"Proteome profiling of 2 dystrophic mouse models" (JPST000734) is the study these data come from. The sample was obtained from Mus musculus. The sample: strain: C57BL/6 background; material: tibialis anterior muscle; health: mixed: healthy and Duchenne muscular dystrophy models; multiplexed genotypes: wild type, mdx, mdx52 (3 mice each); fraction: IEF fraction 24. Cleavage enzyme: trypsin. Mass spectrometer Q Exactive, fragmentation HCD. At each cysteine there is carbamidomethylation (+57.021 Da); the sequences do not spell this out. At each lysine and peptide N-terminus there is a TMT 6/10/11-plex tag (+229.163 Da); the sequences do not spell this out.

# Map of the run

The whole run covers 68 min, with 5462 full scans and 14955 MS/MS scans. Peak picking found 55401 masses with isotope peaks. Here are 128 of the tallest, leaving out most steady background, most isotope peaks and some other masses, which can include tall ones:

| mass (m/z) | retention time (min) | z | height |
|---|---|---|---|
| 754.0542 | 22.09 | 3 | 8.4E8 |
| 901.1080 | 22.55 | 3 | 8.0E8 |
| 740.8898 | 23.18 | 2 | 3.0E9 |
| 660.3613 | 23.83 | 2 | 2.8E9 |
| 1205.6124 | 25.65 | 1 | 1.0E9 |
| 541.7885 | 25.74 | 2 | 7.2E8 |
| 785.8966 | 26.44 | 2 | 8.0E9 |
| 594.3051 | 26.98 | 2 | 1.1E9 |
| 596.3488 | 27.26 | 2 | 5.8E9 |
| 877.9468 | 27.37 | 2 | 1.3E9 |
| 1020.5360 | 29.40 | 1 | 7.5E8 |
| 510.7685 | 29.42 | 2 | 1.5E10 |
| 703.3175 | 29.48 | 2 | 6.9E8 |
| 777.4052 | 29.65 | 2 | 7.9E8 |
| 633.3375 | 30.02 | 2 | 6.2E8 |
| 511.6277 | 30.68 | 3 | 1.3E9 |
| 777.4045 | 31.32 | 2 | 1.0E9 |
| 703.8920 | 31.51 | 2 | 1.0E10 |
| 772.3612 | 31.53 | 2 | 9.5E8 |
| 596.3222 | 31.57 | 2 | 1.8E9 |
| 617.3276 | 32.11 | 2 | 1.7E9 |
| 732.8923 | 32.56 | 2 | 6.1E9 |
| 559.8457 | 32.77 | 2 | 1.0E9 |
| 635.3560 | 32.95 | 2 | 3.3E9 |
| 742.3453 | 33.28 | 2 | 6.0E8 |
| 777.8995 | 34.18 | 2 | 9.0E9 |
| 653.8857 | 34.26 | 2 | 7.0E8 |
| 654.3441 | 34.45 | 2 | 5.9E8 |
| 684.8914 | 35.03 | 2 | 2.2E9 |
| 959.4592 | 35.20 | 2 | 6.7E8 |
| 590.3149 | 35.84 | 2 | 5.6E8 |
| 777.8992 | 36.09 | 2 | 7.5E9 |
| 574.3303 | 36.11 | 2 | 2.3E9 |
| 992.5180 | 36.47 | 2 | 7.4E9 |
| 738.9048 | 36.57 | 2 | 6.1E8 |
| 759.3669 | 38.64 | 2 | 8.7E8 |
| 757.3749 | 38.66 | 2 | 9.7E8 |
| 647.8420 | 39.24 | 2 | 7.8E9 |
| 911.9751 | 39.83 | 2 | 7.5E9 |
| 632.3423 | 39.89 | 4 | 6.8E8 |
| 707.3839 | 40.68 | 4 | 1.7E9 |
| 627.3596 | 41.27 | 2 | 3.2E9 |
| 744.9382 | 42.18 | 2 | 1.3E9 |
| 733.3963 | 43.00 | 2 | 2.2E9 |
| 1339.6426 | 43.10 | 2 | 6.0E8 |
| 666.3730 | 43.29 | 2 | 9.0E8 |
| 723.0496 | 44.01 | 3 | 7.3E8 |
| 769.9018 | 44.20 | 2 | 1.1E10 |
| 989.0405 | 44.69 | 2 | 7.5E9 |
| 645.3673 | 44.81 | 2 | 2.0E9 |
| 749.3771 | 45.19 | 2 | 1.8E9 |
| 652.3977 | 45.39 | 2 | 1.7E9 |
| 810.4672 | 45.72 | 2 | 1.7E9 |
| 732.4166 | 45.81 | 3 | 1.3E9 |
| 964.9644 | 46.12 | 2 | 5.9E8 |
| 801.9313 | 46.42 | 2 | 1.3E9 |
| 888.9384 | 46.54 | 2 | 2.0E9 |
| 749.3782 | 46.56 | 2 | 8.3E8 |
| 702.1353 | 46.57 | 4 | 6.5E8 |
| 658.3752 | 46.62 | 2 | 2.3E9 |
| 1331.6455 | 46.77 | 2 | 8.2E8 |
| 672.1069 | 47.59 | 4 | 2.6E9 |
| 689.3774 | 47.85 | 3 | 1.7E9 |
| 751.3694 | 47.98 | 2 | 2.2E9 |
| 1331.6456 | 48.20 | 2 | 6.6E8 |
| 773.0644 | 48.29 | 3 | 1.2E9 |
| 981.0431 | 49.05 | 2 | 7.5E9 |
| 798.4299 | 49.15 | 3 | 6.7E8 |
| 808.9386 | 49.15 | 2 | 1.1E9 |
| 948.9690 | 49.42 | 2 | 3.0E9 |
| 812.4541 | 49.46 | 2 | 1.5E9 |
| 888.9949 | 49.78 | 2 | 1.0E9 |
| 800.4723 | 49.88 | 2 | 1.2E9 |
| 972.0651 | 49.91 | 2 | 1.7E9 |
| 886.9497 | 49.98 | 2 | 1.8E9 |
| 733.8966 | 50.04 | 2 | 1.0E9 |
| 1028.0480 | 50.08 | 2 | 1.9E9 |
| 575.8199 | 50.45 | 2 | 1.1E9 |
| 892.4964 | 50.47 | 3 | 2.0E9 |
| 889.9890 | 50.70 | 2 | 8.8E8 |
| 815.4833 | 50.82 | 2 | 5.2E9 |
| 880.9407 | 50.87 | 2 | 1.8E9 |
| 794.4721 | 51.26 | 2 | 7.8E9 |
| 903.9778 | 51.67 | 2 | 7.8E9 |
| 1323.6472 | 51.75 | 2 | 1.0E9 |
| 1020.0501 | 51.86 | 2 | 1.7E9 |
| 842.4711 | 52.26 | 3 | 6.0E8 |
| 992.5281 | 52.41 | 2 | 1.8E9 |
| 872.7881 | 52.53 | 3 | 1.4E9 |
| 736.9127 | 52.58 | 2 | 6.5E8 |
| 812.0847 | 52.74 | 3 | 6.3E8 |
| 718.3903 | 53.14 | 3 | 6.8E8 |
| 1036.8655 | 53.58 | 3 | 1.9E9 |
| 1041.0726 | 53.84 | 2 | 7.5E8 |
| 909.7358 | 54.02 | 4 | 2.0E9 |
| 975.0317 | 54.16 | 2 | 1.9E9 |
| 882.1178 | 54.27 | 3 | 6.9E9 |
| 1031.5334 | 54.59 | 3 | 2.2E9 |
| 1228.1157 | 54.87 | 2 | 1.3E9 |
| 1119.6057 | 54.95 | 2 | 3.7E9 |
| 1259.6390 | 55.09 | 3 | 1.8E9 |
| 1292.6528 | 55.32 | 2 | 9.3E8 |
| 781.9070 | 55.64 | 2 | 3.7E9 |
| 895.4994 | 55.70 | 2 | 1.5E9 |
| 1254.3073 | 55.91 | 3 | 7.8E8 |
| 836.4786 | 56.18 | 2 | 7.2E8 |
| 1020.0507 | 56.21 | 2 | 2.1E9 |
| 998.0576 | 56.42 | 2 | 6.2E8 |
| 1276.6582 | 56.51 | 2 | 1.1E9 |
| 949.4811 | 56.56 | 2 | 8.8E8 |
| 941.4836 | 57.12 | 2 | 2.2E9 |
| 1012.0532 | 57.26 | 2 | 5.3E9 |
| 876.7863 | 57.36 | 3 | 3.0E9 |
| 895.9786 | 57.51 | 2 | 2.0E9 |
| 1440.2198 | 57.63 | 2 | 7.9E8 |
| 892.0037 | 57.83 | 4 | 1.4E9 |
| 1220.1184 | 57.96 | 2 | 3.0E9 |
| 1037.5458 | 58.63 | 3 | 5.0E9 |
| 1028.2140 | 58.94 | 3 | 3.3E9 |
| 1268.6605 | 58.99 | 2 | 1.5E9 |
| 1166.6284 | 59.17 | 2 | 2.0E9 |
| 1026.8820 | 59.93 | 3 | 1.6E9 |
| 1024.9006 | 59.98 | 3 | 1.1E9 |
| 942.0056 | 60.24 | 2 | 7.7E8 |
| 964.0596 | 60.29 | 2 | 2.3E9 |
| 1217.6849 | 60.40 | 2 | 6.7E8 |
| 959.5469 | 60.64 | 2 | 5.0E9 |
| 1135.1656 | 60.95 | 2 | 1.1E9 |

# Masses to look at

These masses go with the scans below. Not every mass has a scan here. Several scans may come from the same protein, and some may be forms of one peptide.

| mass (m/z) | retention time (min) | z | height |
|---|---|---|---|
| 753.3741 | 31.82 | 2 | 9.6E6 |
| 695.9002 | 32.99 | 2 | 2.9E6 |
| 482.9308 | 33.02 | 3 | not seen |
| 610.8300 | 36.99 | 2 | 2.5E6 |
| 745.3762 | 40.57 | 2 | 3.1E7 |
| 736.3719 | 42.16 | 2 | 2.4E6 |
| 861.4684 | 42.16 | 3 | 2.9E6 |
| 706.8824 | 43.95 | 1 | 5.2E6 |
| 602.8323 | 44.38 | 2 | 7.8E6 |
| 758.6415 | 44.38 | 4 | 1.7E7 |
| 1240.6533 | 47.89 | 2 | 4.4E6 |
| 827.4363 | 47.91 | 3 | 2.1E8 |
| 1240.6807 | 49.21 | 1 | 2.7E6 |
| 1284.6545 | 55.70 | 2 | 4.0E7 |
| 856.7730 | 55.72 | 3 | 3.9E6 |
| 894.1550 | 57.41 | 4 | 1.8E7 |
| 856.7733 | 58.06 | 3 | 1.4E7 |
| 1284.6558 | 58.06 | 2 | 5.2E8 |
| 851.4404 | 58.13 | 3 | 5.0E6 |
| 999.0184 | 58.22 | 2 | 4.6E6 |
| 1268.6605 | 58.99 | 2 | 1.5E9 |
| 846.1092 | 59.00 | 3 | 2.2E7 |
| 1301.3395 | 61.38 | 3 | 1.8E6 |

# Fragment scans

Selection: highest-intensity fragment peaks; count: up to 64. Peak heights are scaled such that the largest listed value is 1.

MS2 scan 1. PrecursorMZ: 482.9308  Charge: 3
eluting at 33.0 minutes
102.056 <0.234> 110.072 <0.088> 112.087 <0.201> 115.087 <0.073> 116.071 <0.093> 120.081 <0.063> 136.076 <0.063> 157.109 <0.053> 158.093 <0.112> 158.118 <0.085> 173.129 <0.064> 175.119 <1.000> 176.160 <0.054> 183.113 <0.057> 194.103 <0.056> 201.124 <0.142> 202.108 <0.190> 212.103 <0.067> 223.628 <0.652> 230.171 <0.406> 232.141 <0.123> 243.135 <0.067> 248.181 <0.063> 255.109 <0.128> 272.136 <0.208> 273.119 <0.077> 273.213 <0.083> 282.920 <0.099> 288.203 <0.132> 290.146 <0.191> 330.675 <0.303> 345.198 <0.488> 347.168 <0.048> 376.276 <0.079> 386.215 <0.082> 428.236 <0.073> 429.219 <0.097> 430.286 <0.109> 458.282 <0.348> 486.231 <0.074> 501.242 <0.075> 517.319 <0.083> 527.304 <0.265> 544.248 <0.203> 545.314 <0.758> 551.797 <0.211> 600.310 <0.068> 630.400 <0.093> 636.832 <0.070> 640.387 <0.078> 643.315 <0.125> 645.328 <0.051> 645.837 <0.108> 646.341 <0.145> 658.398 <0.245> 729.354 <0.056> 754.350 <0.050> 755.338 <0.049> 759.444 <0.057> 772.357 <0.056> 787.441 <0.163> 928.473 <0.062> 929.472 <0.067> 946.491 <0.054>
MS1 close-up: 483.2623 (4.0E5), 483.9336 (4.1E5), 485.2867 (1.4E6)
Assignment: DLSLEVDRDR, 0.99
Fragment assignments: {"175.119": "y1", "545.314": "b3", "223.628": "y3++", "345.198": "b1", "230.171": "cleaved tag", "458.282": "b2", "330.675": "y5++", "527.304": "b3-H2O", "658.398": "b4", "102.056": "imm. E", "551.797": "y9++", "272.136": "y2-H2O", "544.248": "y4-NH3", "112.087": "imm. R-NH3", "290.146": "y2", "787.441": "b5", "201.124": "internal LS", "643.315": "y5-NH3", "158.093": "y1-NH3", "430.286": "a2", "429.219": "y3-NH3", "630.400": "a4", "517.319": "a3", "640.387": "b4-H2O", "273.119": "y2-NH3", "486.231": "internal VDRD", "428.236": "y3-H2O", "636.832": "b9++", "243.135": "internal LE", "173.129": "internal LS-CO", "759.444": "a5", "183.113": "internal LS-H2O", "772.357": "y6-NH3", "157.109": "y1-H2O"}

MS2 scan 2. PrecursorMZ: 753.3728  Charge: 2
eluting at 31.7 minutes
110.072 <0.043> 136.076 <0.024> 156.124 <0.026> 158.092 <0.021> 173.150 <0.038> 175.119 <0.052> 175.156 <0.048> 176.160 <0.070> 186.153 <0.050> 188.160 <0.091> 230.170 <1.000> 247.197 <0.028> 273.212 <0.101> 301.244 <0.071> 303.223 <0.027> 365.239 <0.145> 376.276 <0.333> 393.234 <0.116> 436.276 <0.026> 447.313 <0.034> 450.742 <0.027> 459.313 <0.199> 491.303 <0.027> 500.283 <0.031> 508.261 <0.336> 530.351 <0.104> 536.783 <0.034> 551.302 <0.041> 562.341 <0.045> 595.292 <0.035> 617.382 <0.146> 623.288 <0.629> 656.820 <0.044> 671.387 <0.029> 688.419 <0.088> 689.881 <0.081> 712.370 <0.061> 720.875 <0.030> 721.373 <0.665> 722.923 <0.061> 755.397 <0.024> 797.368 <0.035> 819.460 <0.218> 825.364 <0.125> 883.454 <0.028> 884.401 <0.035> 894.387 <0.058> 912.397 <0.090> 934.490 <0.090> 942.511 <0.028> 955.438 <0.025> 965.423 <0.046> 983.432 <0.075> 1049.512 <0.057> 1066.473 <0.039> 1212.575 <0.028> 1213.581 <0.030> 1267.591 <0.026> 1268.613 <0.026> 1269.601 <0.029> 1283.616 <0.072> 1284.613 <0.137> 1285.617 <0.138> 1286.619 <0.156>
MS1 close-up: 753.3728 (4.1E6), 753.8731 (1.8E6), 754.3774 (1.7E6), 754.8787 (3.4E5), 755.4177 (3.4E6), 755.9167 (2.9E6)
Assignment: YDDMASAM[Oxidation]K, 0.99
Fragment assignments: {"230.170": "cleaved tag", "721.373": "prec-CH4SO++", "623.288": "b3", "508.261": "b2", "376.276": "y1", "819.460": "y6-CH4SO", "459.313": "y2-CH4SO", "617.382": "y4-CH4SO", "365.239": "a1", "825.364": "b5", "393.234": "b1", "530.351": "y3-CH4SO", "934.490": "y7-CH4SO", "912.397": "b6", "688.419": "y5-CH4SO", "983.432": "b7", "894.387": "b6-H2O", "1049.512": "y8-CH4SO", "965.423": "b7-H2O", "1066.473": "b8-CH4SO", "884.401": "a6", "595.292": "a3", "797.368": "a5", "883.454": "y6", "955.438": "a7", "136.076": "imm. Y"}

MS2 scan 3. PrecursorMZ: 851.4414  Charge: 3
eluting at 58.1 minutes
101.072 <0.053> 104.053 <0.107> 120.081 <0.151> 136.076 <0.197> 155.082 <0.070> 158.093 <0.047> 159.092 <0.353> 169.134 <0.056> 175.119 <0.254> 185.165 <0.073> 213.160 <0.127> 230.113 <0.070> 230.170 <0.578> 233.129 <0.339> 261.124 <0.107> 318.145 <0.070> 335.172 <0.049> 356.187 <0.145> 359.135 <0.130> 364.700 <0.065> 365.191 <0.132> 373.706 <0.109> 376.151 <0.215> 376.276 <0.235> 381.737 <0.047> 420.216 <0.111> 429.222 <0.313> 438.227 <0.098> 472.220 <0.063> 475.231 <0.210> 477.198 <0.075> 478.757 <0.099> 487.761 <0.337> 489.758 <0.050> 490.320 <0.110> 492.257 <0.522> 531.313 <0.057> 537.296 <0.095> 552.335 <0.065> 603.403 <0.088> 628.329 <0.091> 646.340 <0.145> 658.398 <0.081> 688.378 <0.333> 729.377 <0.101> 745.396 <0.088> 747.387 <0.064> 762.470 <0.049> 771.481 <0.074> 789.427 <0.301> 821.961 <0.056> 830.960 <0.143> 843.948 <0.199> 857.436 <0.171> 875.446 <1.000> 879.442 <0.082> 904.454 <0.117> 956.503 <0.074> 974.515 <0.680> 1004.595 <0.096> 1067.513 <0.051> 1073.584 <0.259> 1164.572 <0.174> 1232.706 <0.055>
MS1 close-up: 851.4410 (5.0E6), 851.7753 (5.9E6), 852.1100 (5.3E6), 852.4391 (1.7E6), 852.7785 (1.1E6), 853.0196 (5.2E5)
Assignment: W[Oxidation]VDTQVVLAMPYDTPVPGYR, 0.75
Fragment assignments: {"875.446": "b5", "974.515": "b6", "230.170": "cleaved tag", "492.257": "y4", "159.092": "imm. W", "233.129": "internal PY-CO", "688.378": "y6", "789.427": "y7", "1073.584": "b7", "175.119": "y1", "376.151": "internal PYD", "475.231": "y4-NH3", "136.076": "imm. Y", "1164.572": "y10", "857.436": "b5-H2O", "646.340": "b3", "213.160": "internal VL", "904.454": "y8", "104.053": "imm. M", "261.124": "internal PY", "729.377": "b4-H2O", "628.329": "b3-H2O", "477.198": "internal PYDT", "956.503": "b6-H2O", "185.165": "internal VL-CO", "318.145": "internal PGY", "230.113": "internal TQ", "155.082": "internal PG", "747.387": "b4", "531.313": "b2", "101.072": "imm. Q", "1067.513": "y9", "158.093": "y1-NH3"}

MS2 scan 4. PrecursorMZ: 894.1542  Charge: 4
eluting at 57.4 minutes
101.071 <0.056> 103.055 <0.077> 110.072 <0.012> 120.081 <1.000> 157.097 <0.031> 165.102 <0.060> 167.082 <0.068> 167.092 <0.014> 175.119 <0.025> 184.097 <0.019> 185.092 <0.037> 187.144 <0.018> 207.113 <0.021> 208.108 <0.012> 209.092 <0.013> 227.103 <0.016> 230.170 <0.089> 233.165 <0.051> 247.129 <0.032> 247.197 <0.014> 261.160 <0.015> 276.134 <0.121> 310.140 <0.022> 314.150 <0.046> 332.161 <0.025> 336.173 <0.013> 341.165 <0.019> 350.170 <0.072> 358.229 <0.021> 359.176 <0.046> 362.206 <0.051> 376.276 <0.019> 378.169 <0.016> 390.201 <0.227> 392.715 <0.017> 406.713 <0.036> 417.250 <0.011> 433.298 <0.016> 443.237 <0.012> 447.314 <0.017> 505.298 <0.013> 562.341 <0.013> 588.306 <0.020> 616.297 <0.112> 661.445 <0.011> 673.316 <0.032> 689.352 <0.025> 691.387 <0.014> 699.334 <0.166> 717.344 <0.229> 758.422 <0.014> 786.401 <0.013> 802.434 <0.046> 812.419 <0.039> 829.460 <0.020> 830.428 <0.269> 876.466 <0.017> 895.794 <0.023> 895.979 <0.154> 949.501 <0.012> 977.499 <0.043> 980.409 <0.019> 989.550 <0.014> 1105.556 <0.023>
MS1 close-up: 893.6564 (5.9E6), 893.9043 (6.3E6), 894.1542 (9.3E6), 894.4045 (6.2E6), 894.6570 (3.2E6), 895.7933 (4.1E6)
Assignment: none found

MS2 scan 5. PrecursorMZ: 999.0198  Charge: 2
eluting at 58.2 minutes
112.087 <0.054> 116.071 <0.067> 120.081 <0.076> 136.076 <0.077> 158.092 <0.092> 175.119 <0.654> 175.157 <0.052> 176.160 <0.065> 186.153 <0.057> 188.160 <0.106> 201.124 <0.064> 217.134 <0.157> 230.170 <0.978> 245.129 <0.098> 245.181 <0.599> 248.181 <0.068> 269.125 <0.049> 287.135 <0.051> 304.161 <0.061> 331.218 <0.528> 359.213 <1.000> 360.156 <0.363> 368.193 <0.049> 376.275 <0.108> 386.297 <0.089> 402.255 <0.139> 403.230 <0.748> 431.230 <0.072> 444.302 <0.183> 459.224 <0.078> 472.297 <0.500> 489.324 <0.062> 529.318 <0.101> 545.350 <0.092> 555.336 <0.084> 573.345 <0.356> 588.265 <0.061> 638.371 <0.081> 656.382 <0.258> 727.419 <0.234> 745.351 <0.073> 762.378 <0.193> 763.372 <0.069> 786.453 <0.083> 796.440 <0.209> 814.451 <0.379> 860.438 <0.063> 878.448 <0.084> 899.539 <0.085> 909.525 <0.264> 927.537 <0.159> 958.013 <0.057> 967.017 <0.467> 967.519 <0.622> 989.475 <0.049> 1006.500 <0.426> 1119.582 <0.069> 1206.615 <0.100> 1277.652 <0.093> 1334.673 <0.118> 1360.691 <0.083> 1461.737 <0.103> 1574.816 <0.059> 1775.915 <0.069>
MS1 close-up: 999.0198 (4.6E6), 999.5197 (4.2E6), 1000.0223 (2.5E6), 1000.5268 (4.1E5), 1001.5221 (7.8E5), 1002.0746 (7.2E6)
Assignment: ELTM[Oxidation]ASLPFPFDVER, 0.99
Fragment assignments: {"359.213": "b1", "230.170": "cleaved tag", "403.230": "y3", "175.119": "y1", "967.519": "prec-CH4SO++ iso1", "331.218": "a1", "472.297": "b2", "967.017": "prec-CH4SO++", "1006.500": "y8", "814.451": "b6-CH4SO", "360.156": "internal PFD", "573.345": "b3", "656.382": "b4-CH4SO", "727.419": "b5-CH4SO", "762.378": "y6", "444.302": "a2", "927.537": "b7-CH4SO", "217.134": "internal PF-CO", "1461.737": "y13-CH4SO", "1206.615": "y10", "245.129": "internal PF", "1277.652": "y11", "545.350": "a3", "158.092": "y1-NH3", "555.336": "b3-H2O", "878.448": "b6", "1360.691": "y12-CH4SO", "459.224": "internal PFDV", "120.081": "imm. F", "745.351": "y6-NH3", "1119.582": "y9", "763.372": "y13++", "201.124": "internal SL", "860.438": "b6-H2O", "588.265": "internal PFDVE", "304.161": "y2", "1574.816": "y14-CH4SO", "112.087": "imm. R-NH3", "287.135": "y2-NH3", "989.475": "y8-NH3"}

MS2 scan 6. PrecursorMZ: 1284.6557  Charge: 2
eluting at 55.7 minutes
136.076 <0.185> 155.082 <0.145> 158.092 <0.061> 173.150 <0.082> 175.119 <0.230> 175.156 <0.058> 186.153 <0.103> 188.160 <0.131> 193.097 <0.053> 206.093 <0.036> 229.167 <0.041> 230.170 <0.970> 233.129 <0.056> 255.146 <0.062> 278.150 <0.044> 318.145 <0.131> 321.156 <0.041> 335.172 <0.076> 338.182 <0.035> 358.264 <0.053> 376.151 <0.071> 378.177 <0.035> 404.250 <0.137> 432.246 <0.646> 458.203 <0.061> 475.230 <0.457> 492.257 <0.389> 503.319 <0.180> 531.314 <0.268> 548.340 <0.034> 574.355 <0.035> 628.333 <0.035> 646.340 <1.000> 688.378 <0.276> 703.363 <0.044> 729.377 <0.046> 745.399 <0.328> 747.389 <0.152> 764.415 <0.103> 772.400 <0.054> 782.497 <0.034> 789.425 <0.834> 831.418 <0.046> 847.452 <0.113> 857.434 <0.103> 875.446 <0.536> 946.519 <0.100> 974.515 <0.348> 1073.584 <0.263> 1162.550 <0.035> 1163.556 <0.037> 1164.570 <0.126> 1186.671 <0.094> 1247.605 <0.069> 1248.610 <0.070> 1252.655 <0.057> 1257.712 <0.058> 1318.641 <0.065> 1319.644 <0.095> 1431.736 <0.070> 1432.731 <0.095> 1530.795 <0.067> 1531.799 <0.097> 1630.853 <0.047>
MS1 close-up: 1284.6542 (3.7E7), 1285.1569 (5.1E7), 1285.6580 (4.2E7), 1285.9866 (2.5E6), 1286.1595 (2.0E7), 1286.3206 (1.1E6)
Assignment: W[Oxidation]VDTQVVLAM[Oxidation]PYDTPVPGYR, 0.90
Fragment assignments: {"646.340": "b3", "230.170": "cleaved tag", "789.425": "y7", "432.246": "b1", "875.446": "b5", "475.230": "y4-NH3", "492.257": "y4", "974.515": "b6", "688.378": "y6", "531.314": "b2", "1073.584": "b7", "175.119": "y1", "136.076": "imm. Y", "503.319": "a2", "747.389": "b4", "155.082": "internal PG", "404.250": "a1", "318.145": "internal PGY", "1164.570": "y10", "847.452": "a5", "857.434": "b5-H2O", "946.519": "a6", "1531.799": "y14-CH4SO iso1", "1432.731": "y13-CH4SO iso1", "1319.644": "y12-CH4SO iso1", "1186.671": "b8", "376.151": "internal PYD", "1431.736": "y13-CH4SO", "1248.610": "y11-CH4SO iso1", "1247.605": "y11-CH4SO", "1530.795": "y14-CH4SO", "1318.641": "y12-CH4SO", "158.092": "y1-NH3", "1257.712": "b9", "1252.655": "prec-CH4SO++", "772.400": "y7-NH3", "729.377": "b4-H2O", "321.156": "y2-NH3", "378.177": "y3-NH3", "628.333": "b3-H2O", "338.182": "y2"}

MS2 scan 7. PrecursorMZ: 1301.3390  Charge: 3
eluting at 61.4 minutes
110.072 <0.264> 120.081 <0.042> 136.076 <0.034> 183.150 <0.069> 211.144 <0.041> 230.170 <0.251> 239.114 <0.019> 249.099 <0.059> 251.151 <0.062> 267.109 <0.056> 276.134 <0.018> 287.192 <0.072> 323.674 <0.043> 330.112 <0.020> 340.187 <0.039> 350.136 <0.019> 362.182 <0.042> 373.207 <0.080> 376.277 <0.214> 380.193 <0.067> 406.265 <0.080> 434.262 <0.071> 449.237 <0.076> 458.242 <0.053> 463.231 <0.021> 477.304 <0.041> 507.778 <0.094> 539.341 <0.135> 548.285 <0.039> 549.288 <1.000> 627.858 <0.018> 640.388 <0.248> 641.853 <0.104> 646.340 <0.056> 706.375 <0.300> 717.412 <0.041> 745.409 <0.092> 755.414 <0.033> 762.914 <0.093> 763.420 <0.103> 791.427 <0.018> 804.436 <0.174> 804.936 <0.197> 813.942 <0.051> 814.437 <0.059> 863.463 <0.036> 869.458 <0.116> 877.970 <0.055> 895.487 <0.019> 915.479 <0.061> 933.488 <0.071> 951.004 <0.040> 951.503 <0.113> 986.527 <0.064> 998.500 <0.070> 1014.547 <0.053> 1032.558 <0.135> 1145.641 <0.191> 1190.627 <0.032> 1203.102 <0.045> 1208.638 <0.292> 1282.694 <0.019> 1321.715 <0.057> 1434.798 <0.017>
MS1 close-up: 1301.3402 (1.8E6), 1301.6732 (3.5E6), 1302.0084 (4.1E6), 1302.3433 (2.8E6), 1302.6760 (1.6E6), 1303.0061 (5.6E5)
Assignment: GFDPVSTVLHELTFQAM[Oxidation]AYDLLPIENDTYK, 0.99
Fragment assignments: {"549.288": "b3", "706.375": "b11++", "1208.638": "y8", "110.072": "imm. H", "230.170": "cleaved tag", "640.388": "y3", "376.277": "y1", "804.936": "b13-H2O++ iso1", "1145.641": "b9", "804.436": "b13-H2O++", "539.341": "y2", "1032.558": "b8", "869.458": "y5", "641.853": "b10++", "763.420": "b12++ iso1", "762.914": "b12++", "745.409": "b5", "406.265": "a2", "287.192": "b1", "434.262": "b2", "933.488": "b7", "998.500": "y6", "183.150": "internal LP-CO", "380.193": "internal LHE", "986.527": "b16++", "251.151": "internal LH", "915.479": "b7-H2O", "814.437": "b6-H2O", "249.099": "internal HE-H2O", "1321.715": "y9", "646.340": "b4", "267.109": "internal HE", "877.970": "b14-H2O++", "1014.547": "b8-H2O", "120.081": "imm. F", "362.182": "internal LHE-H2O", "211.144": "internal LP", "717.412": "a5", "951.004": "b15++", "340.187": "internal PIE", "136.076": "imm. Y", "755.414": "y4", "1190.627": "y8-H2O", "239.114": "internal HE-CO", "1282.694": "b10", "350.136": "internal AYD", "276.134": "internal FQ", "1434.798": "y10"}

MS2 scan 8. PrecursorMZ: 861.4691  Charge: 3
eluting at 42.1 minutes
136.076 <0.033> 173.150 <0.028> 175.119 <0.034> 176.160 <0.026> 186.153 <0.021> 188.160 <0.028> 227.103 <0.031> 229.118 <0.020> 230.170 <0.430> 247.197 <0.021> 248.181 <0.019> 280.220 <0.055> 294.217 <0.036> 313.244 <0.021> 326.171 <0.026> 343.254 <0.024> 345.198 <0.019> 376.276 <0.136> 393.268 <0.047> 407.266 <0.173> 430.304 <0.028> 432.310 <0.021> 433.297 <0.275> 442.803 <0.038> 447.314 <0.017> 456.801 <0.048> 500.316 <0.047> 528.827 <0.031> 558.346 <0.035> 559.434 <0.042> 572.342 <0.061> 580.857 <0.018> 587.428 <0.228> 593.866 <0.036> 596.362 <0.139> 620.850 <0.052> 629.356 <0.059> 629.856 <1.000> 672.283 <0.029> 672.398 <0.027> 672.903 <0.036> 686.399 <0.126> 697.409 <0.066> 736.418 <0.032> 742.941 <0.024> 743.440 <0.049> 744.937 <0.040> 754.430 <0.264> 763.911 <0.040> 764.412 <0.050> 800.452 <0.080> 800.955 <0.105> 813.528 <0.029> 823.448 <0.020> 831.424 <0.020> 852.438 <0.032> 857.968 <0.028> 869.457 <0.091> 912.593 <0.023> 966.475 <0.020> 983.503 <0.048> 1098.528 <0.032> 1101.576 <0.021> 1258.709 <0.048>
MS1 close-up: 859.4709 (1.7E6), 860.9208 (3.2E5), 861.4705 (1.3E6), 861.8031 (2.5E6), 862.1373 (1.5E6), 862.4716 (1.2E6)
Assignment: KPEVSGSDILDNN[Deamidated]GTYGK, 0.98
Fragment assignments: {"629.856": "b8++", "230.170": "cleaved tag", "433.297": "y2", "754.430": "y5", "587.428": "b1", "407.266": "b3++", "596.362": "y3", "376.276": "y1", "686.399": "b9++", "800.955": "b11++ iso1", "869.457": "y6", "800.452": "b11++", "697.409": "y4", "572.342": "b7++", "620.850": "b8-H2O++", "456.801": "b4++", "983.503": "y7", "1258.709": "b8", "500.316": "b5++", "559.434": "a1", "294.217": "b1++", "136.076": "imm. Y", "1098.528": "y8", "852.438": "y6-NH3", "736.418": "y5-H2O", "227.103": "internal PE", "528.827": "b6++", "813.528": "b3", "326.171": "internal PEV", "742.941": "b10++", "912.593": "b4", "966.475": "y7-NH3", "229.118": "internal EV"}

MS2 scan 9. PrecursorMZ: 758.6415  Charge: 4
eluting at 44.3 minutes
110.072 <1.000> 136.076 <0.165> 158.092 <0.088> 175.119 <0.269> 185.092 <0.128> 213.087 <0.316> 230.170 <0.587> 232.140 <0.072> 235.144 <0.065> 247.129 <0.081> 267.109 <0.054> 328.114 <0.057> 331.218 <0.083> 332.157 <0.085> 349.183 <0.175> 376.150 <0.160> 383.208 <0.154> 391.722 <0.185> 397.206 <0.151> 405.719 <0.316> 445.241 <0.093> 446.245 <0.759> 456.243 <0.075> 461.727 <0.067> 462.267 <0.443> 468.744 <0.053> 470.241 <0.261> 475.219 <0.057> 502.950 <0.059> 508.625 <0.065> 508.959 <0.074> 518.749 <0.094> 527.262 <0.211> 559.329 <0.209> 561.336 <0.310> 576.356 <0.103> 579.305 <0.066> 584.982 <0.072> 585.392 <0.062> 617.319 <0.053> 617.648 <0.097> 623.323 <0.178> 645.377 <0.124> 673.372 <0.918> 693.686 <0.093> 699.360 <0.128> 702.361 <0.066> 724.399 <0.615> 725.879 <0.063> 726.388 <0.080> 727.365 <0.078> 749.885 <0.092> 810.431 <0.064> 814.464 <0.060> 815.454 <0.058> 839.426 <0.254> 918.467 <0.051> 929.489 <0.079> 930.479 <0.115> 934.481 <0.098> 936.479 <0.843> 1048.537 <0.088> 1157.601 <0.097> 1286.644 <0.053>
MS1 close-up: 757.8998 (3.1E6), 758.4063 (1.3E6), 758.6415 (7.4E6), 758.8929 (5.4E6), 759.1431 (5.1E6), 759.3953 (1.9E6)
Assignment: TDLNHENLKGGDDLDPN[Deamidated]YVLSSR, 0.99
Fragment assignments: {"110.072": "imm. H", "673.372": "b4", "936.479": "y8", "446.245": "b2", "724.399": "y6", "230.170": "cleaved tag", "462.267": "y4", "405.719": "b5++", "213.087": "internal DP", "561.336": "y5", "175.119": "y1", "470.241": "b6++", "839.426": "y7", "527.262": "b7++", "559.329": "b3", "623.323": "b13+++", "349.183": "y3", "136.076": "imm. Y", "376.150": "internal PN[Deamidated]Y", "397.206": "b5-NH3++", "185.092": "internal DP-CO", "699.360": "b15+++", "645.377": "a4", "934.481": "b13++", "518.749": "b7-NH3++", "445.241": "y4-NH3", "1048.537": "b15++", "158.092": "y1-NH3", "332.157": "y3-NH3", "331.218": "b1", "508.959": "b9+++ iso1", "584.982": "b12+++", "461.727": "b6-NH3++", "508.625": "b9+++", "810.431": "b5", "585.392": "internal NLK", "475.219": "internal PN[Deamidated]YV", "328.114": "internal DPN[Deamidated]", "267.109": "internal HE", "468.744": "y8++", "918.467": "y8-H2O"}

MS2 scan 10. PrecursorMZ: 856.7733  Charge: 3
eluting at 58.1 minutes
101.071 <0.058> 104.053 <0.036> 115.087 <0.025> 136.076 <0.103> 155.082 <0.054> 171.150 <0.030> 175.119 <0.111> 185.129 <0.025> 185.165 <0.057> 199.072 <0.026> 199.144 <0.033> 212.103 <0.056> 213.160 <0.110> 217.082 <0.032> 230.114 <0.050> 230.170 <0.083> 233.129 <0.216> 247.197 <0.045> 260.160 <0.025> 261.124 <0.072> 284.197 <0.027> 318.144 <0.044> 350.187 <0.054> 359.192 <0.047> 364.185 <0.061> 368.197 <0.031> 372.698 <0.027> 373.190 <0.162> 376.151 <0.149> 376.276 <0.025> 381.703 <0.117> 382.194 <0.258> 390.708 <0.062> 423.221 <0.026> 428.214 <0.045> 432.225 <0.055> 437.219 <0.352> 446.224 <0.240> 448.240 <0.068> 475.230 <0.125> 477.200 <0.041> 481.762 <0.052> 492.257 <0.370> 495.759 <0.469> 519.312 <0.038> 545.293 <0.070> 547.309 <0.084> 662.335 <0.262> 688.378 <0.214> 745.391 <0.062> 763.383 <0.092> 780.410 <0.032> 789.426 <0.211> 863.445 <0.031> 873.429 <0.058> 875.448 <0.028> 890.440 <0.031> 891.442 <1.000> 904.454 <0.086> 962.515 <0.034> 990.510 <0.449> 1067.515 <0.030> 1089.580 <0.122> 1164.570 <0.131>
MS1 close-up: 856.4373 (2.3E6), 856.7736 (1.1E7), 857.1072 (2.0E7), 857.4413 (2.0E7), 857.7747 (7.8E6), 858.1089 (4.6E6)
The same neutral mass as scan 6, in a different charge state, but 2 min later. A modification may sit on another residue here, which would move the fragments between the two sites. The peaks in common include scan 6's y1, y4, y6, y7 and y10.
Assignment: W[Dioxidation]VDTQVVLAMPYDTPVPGYR, 0.90
Fragment assignments: {"891.442": "b5", "990.510": "b6", "492.257": "y4", "662.335": "b3", "233.129": "internal PY-CO", "688.378": "y6", "789.426": "y7", "376.151": "internal PYD", "1164.570": "y10", "475.230": "y4-NH3", "1089.580": "b7", "175.119": "y1", "213.160": "internal VL", "136.076": "imm. Y", "763.383": "b4", "904.454": "y8", "547.309": "b2", "230.170": "cleaved tag", "261.124": "internal PY", "448.240": "b1", "873.429": "b5-H2O", "101.071": "imm. Q", "185.165": "internal VL-CO", "212.103": "internal TQ-H2O", "155.082": "internal PG", "230.114": "internal TQ", "318.144": "internal PGY", "477.200": "internal PYDT", "519.312": "a2", "104.053": "imm. M", "962.515": "a6", "199.144": "internal VV", "217.082": "internal DT", "863.445": "a5", "171.150": "internal VV-CO", "1067.515": "y9", "284.197": "internal VLA", "199.072": "internal DT-H2O", "185.129": "internal LA"}

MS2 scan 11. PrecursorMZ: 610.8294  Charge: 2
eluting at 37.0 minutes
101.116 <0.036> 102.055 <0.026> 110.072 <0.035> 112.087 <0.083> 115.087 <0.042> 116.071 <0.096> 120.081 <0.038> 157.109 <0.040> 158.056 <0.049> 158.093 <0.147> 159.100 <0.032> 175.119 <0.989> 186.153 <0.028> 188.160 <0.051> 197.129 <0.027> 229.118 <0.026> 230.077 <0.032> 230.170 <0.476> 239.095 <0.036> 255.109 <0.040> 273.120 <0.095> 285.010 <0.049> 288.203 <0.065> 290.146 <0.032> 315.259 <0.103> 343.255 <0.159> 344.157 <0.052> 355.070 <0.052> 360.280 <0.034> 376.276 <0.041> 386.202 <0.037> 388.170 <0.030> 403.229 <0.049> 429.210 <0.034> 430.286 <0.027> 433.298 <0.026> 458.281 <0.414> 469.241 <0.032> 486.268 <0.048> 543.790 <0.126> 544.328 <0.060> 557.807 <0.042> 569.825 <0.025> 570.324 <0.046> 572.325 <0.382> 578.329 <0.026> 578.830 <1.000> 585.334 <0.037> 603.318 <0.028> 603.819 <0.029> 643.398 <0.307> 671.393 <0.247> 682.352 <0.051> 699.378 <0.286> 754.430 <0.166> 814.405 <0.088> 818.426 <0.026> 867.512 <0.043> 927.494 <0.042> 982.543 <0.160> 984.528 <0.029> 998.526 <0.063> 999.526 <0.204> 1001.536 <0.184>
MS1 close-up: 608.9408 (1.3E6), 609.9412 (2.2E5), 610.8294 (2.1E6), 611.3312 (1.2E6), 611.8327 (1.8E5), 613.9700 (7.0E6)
Assignment: LDNVM[Oxidation]LDR, 0.99
Fragment assignments: {"578.830": "prec-CH4SO++", "175.119": "y1", "230.170": "cleaved tag", "458.281": "b2", "572.325": "b3", "643.398": "a4", "699.378": "y6-CH4SO", "671.393": "b4", "754.430": "b5-CH4SO", "982.543": "b7-CH4SO", "343.255": "b1", "158.093": "y1-NH3", "315.259": "a1", "273.120": "y2-NH3", "814.405": "y7-CH4SO", "112.087": "imm. R-NH3", "544.328": "a3", "403.229": "y3", "486.268": "y4-CH4SO", "867.512": "b6-CH4SO", "157.109": "y1-H2O", "386.202": "y3-NH3", "585.334": "y5-CH4SO", "290.146": "y2", "430.286": "a2", "818.426": "b5"}

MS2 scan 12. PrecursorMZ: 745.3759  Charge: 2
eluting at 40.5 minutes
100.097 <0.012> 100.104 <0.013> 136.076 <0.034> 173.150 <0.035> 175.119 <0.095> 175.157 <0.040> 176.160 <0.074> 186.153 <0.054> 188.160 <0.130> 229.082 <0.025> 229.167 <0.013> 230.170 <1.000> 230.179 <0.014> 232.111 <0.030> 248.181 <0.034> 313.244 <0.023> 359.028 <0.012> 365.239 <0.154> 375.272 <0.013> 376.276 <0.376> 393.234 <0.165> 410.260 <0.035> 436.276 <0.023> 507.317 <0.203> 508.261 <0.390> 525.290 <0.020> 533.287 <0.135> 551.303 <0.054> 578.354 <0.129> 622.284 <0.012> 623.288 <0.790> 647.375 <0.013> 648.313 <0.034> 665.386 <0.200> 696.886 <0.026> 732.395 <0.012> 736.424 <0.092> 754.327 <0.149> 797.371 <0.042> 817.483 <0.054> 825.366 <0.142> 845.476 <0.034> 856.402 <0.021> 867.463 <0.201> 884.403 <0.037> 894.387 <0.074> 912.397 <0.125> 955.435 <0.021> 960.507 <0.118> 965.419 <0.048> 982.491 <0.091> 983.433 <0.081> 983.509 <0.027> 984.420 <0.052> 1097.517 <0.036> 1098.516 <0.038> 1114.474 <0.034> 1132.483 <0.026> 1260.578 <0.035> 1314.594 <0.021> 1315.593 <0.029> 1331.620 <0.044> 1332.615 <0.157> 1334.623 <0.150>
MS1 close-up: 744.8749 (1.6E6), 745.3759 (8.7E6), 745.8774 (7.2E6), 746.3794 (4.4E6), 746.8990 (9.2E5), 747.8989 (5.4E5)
Against scan 2, this peptide measures about 15.99 Da lighter. Shared peaks include that scan's b1, b2, b3, b5, b6, b7 and y1. Moved by the same mass: scan 2's y6 to 867.463.
Assignment: YDDMASAMK, 0.99
Fragment assignments: {"230.170": "cleaved tag", "623.288": "b3", "508.261": "b2", "376.276": "y1", "507.317": "y2", "867.463": "y6", "665.386": "y4", "393.234": "b1", "365.239": "a1", "754.327": "b4", "825.366": "b5", "578.354": "y3", "912.397": "b6", "736.424": "y5", "982.491": "y7", "983.433": "b7", "894.387": "b6-H2O", "965.419": "b7-H2O", "797.371": "a5", "1098.516": "y8 iso1", "884.403": "a6", "1097.517": "y8", "136.076": "imm. Y", "1114.474": "b8", "955.435": "a7", "647.375": "y4-H2O"}

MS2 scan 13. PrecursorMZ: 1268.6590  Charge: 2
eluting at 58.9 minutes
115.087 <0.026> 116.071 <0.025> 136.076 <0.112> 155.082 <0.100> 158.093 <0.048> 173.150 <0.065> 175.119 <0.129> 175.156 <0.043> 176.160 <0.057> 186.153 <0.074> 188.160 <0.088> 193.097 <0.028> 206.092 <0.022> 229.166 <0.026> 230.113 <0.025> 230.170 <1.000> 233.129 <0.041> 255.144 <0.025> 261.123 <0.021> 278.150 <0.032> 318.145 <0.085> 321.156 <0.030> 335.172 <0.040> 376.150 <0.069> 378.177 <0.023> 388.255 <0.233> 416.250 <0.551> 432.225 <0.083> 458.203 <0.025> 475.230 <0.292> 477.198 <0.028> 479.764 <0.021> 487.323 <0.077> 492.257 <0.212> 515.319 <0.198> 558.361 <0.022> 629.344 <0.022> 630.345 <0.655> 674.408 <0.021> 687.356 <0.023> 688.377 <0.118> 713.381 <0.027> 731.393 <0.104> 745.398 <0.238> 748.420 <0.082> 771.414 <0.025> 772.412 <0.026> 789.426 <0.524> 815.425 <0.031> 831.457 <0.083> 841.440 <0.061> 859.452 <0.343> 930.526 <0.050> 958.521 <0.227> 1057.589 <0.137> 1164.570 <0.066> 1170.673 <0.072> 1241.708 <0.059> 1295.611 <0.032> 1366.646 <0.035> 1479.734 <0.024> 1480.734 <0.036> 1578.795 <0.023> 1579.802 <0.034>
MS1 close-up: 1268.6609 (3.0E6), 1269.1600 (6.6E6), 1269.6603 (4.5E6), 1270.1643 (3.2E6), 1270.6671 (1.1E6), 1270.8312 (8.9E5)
Relative to scan 6, this peptide measures about 31.99 Da lighter. Recurring here: that scan's y1, y4, y6, y7 and y10.
Assignment: WVDTQVVLAMPYDTPVPGYR, 0.99
Fragment assignments: {"230.170": "cleaved tag", "630.345": "b3", "416.250": "b1", "789.426": "y7", "859.452": "b5", "475.230": "y4-NH3", "388.255": "a1", "958.521": "b6", "492.257": "y4", "515.319": "b2", "1057.589": "b7", "175.119": "y1", "688.377": "y6", "136.076": "imm. Y", "731.393": "b4", "155.082": "internal PG", "318.145": "internal PGY", "831.457": "a5", "487.323": "a2", "1170.673": "b8", "376.150": "internal PYD", "1164.570": "y10", "841.440": "b5-H2O", "1241.708": "b9", "930.526": "a6", "158.093": "y1-NH3", "233.129": "internal PY-CO", "1480.734": "y13 iso1", "1366.646": "y12", "1579.802": "y14 iso1", "1295.611": "y11", "321.156": "y2-NH3", "477.198": "internal PYDT", "713.381": "b4-H2O", "771.414": "y7-H2O", "230.113": "internal TQ", "1479.734": "y13", "1578.795": "y14", "378.177": "y3-NH3", "261.123": "internal PY"}

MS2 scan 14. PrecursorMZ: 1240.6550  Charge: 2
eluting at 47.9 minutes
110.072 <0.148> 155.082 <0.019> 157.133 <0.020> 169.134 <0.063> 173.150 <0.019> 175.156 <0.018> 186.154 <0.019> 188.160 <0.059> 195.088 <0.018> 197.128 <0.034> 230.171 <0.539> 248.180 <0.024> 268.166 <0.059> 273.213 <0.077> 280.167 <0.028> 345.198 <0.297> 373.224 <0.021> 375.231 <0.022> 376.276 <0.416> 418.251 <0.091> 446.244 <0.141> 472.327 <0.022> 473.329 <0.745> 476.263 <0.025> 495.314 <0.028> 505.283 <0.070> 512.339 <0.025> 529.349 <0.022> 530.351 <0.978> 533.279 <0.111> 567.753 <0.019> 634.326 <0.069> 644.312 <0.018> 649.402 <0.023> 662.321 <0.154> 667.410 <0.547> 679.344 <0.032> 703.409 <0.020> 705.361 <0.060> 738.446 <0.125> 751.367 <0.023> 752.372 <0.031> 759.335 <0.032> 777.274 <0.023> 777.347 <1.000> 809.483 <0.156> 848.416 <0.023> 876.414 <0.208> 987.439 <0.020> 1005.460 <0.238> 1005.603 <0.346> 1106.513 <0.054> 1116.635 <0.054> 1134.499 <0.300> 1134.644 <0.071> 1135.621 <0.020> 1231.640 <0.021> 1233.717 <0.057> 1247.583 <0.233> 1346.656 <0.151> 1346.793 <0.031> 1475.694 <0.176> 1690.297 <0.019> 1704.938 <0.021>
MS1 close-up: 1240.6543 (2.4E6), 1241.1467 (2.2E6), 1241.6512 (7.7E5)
Assignment: DTSEDVEELVEPVAAHGPK, 0.99
Fragment assignments: {"777.347": "b5", "530.351": "y3", "473.329": "y2", "667.410": "y4", "230.171": "cleaved tag", "376.276": "y1", "1005.603": "y8", "1134.499": "b8", "345.198": "b1", "1005.460": "b7", "1247.583": "b9", "876.414": "b6", "1475.694": "b11", "809.483": "y6", "662.321": "b4", "1346.656": "b10", "110.072": "imm. H", "446.244": "b2", "738.446": "y5", "533.279": "b3", "418.251": "a2", "1134.644": "y9", "505.283": "a3", "634.326": "a4", "169.134": "internal PV-CO", "268.166": "internal PVA", "1233.717": "y10", "1106.513": "a8", "1116.635": "y9-H2O", "197.128": "internal PV", "759.335": "b5-H2O", "1346.793": "y11", "512.339": "y3-H2O", "476.263": "internal PVAAH", "848.416": "a6", "649.402": "y4-H2O", "1231.640": "prec-H2O++", "987.439": "b7-H2O", "155.082": "internal GP", "195.088": "internal HG", "644.312": "b4-H2O"}

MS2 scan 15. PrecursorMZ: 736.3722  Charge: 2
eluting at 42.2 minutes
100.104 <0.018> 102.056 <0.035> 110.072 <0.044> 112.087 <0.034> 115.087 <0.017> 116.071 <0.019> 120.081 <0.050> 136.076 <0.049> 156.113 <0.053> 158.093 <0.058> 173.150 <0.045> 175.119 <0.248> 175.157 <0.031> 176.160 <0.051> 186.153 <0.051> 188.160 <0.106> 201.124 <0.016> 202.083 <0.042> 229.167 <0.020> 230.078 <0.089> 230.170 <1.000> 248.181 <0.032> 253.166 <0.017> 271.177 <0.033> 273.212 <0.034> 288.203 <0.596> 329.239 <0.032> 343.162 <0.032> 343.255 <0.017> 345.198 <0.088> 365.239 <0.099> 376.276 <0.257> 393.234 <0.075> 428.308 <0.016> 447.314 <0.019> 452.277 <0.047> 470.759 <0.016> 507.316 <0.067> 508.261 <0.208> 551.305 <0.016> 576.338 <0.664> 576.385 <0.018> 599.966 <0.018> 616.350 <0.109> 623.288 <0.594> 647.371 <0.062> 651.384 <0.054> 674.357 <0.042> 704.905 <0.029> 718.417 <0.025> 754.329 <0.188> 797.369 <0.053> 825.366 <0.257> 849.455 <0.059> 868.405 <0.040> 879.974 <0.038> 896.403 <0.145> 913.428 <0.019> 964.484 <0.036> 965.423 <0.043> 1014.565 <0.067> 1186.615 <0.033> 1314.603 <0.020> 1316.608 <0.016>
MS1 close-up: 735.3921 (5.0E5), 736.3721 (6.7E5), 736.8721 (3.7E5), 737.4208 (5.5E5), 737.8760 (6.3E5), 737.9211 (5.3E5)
Assignment: YDDMAAS[Dehydrated]MK, 0.35; alternatively YDDMAS[Dehydrated]AMK, 0.35
The peaks leave doubt about the order of one residue pair.
Fragment assignments (first sequence): {"230.170": "cleaved tag", "576.338": "y3", "623.288": "b3", "825.366": "b5", "376.276": "y1", "508.261": "b2", "754.329": "b4", "896.403": "b6", "365.239": "a1", "393.234": "b1", "507.316": "y2", "647.371": "y4", "849.455": "y6", "797.369": "a5", "136.076": "imm. Y", "965.423": "b7", "868.405": "a6", "964.484": "y7", "718.417": "y5"}

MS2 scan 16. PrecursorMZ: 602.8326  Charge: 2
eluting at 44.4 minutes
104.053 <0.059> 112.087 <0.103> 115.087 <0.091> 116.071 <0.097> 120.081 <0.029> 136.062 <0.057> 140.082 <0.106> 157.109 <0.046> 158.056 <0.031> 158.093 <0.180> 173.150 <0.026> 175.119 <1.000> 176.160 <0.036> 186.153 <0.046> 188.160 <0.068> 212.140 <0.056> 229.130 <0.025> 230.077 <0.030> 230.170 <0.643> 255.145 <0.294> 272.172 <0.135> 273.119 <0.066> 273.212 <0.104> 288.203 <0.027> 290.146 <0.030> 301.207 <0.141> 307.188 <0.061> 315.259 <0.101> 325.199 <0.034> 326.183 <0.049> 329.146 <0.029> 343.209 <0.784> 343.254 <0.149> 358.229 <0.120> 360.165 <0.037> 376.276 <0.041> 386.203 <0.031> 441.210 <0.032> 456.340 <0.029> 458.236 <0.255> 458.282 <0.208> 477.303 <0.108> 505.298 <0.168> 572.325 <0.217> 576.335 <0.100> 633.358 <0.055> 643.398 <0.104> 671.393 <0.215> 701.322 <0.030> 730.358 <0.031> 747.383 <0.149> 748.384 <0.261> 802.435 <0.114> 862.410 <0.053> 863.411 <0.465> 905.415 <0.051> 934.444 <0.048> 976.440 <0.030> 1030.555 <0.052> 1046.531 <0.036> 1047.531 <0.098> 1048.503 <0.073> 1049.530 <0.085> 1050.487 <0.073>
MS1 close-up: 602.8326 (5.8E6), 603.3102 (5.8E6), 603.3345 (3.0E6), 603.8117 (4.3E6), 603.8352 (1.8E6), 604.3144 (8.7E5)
Against scan 11, the neutral mass is about 15.99 Da lighter. Recurring here: scan 11's b1, b2, b3, b4, y1 and y2. Shifted by that mass: that scan's b5 to 802.435.
Assignment: LDNVMLDR, 0.99
Fragment assignments: {"175.119": "y1", "230.170": "cleaved tag", "572.325": "b3", "671.393": "b4", "458.282": "b2", "158.093": "y1-NH3", "343.254": "b1", "747.383": "y6", "802.435": "b5", "643.398": "a4", "112.087": "imm. R-NH3", "315.259": "a1", "273.119": "y2-NH3", "104.053": "imm. M", "862.410": "y7", "157.109": "y1-H2O", "386.203": "y3-NH3", "730.358": "y6-NH3", "290.146": "y2", "329.146": "internal DNV"}

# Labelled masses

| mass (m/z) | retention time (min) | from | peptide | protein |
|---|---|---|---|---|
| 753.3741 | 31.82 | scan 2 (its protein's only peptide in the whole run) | YDDMASAM[Oxidation]K | Ywhah (rests on one peptide) |
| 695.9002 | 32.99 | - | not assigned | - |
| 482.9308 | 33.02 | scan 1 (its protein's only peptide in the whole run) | DLSLEVDRDR | Ubr5 (rests on one peptide) |
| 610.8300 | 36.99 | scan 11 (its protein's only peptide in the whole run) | LDNVM[Oxidation]LDR | Prkcd (rests on one peptide) |
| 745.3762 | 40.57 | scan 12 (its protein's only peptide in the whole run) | YDDMASAMK | Ywhah (rests on one peptide) |
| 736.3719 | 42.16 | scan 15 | YDDMAAS[Dehydrated]MK (only a guess) | - |
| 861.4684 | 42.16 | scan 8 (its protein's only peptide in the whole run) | KPEVSGSDILDNN[Deamidated]GTYGK | Prkcd (rests on one peptide) |
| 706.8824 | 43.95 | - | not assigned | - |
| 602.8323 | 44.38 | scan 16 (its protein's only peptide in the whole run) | LDNVMLDR | Prkcd (rests on one peptide) |
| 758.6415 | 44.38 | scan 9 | TDLNHENLKGGDDLDPN[Deamidated]YVLSSR | Ckm |
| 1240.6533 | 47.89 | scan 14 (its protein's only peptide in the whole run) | DTSEDVEELVEPVAAHGPK | Psmd1 (rests on one peptide) |
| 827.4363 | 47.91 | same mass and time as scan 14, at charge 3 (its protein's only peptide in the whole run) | DTSEDVEELVEPVAAHGPK | Psmd1 (rests on one peptide) |
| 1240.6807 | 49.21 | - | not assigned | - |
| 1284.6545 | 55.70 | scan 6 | W[Oxidation]VDTQVVLAM[Oxidation]PYDTPVPGYR | Pygm |
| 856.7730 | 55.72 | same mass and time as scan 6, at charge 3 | W[Oxidation]VDTQVVLAM[Oxidation]PYDTPVPGYR | Pygm |
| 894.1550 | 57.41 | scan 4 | not assigned | - |
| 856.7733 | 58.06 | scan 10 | W[Dioxidation]VDTQVVLAMPYDTPVPGYR | Pygm |
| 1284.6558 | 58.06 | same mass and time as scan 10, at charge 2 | W[Dioxidation]VDTQVVLAMPYDTPVPGYR | Pygm |
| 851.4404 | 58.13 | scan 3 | W[Oxidation]VDTQVVLAMPYDTPVPGYR (uncertain) | Pygm, if the peptide is right |
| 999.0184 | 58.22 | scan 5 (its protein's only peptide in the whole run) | ELTM[Oxidation]ASLPFPFDVER | Xrn2 (rests on one peptide) |
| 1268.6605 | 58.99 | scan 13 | WVDTQVVLAMPYDTPVPGYR | Pygm |
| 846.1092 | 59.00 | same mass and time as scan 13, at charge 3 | WVDTQVVLAMPYDTPVPGYR | Pygm |
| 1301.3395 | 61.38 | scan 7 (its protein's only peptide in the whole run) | GFDPVSTVLHELTFQAM[Oxidation]AYDLLPIENDTYK | Stxbp3 (rests on one peptide) |

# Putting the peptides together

- Scans 8, 11 and 16: 2 peptides of Protein kinase C delta type (Prkcd, P28867). These scans cover residues 317-334 and 474-481 of its 674 residues.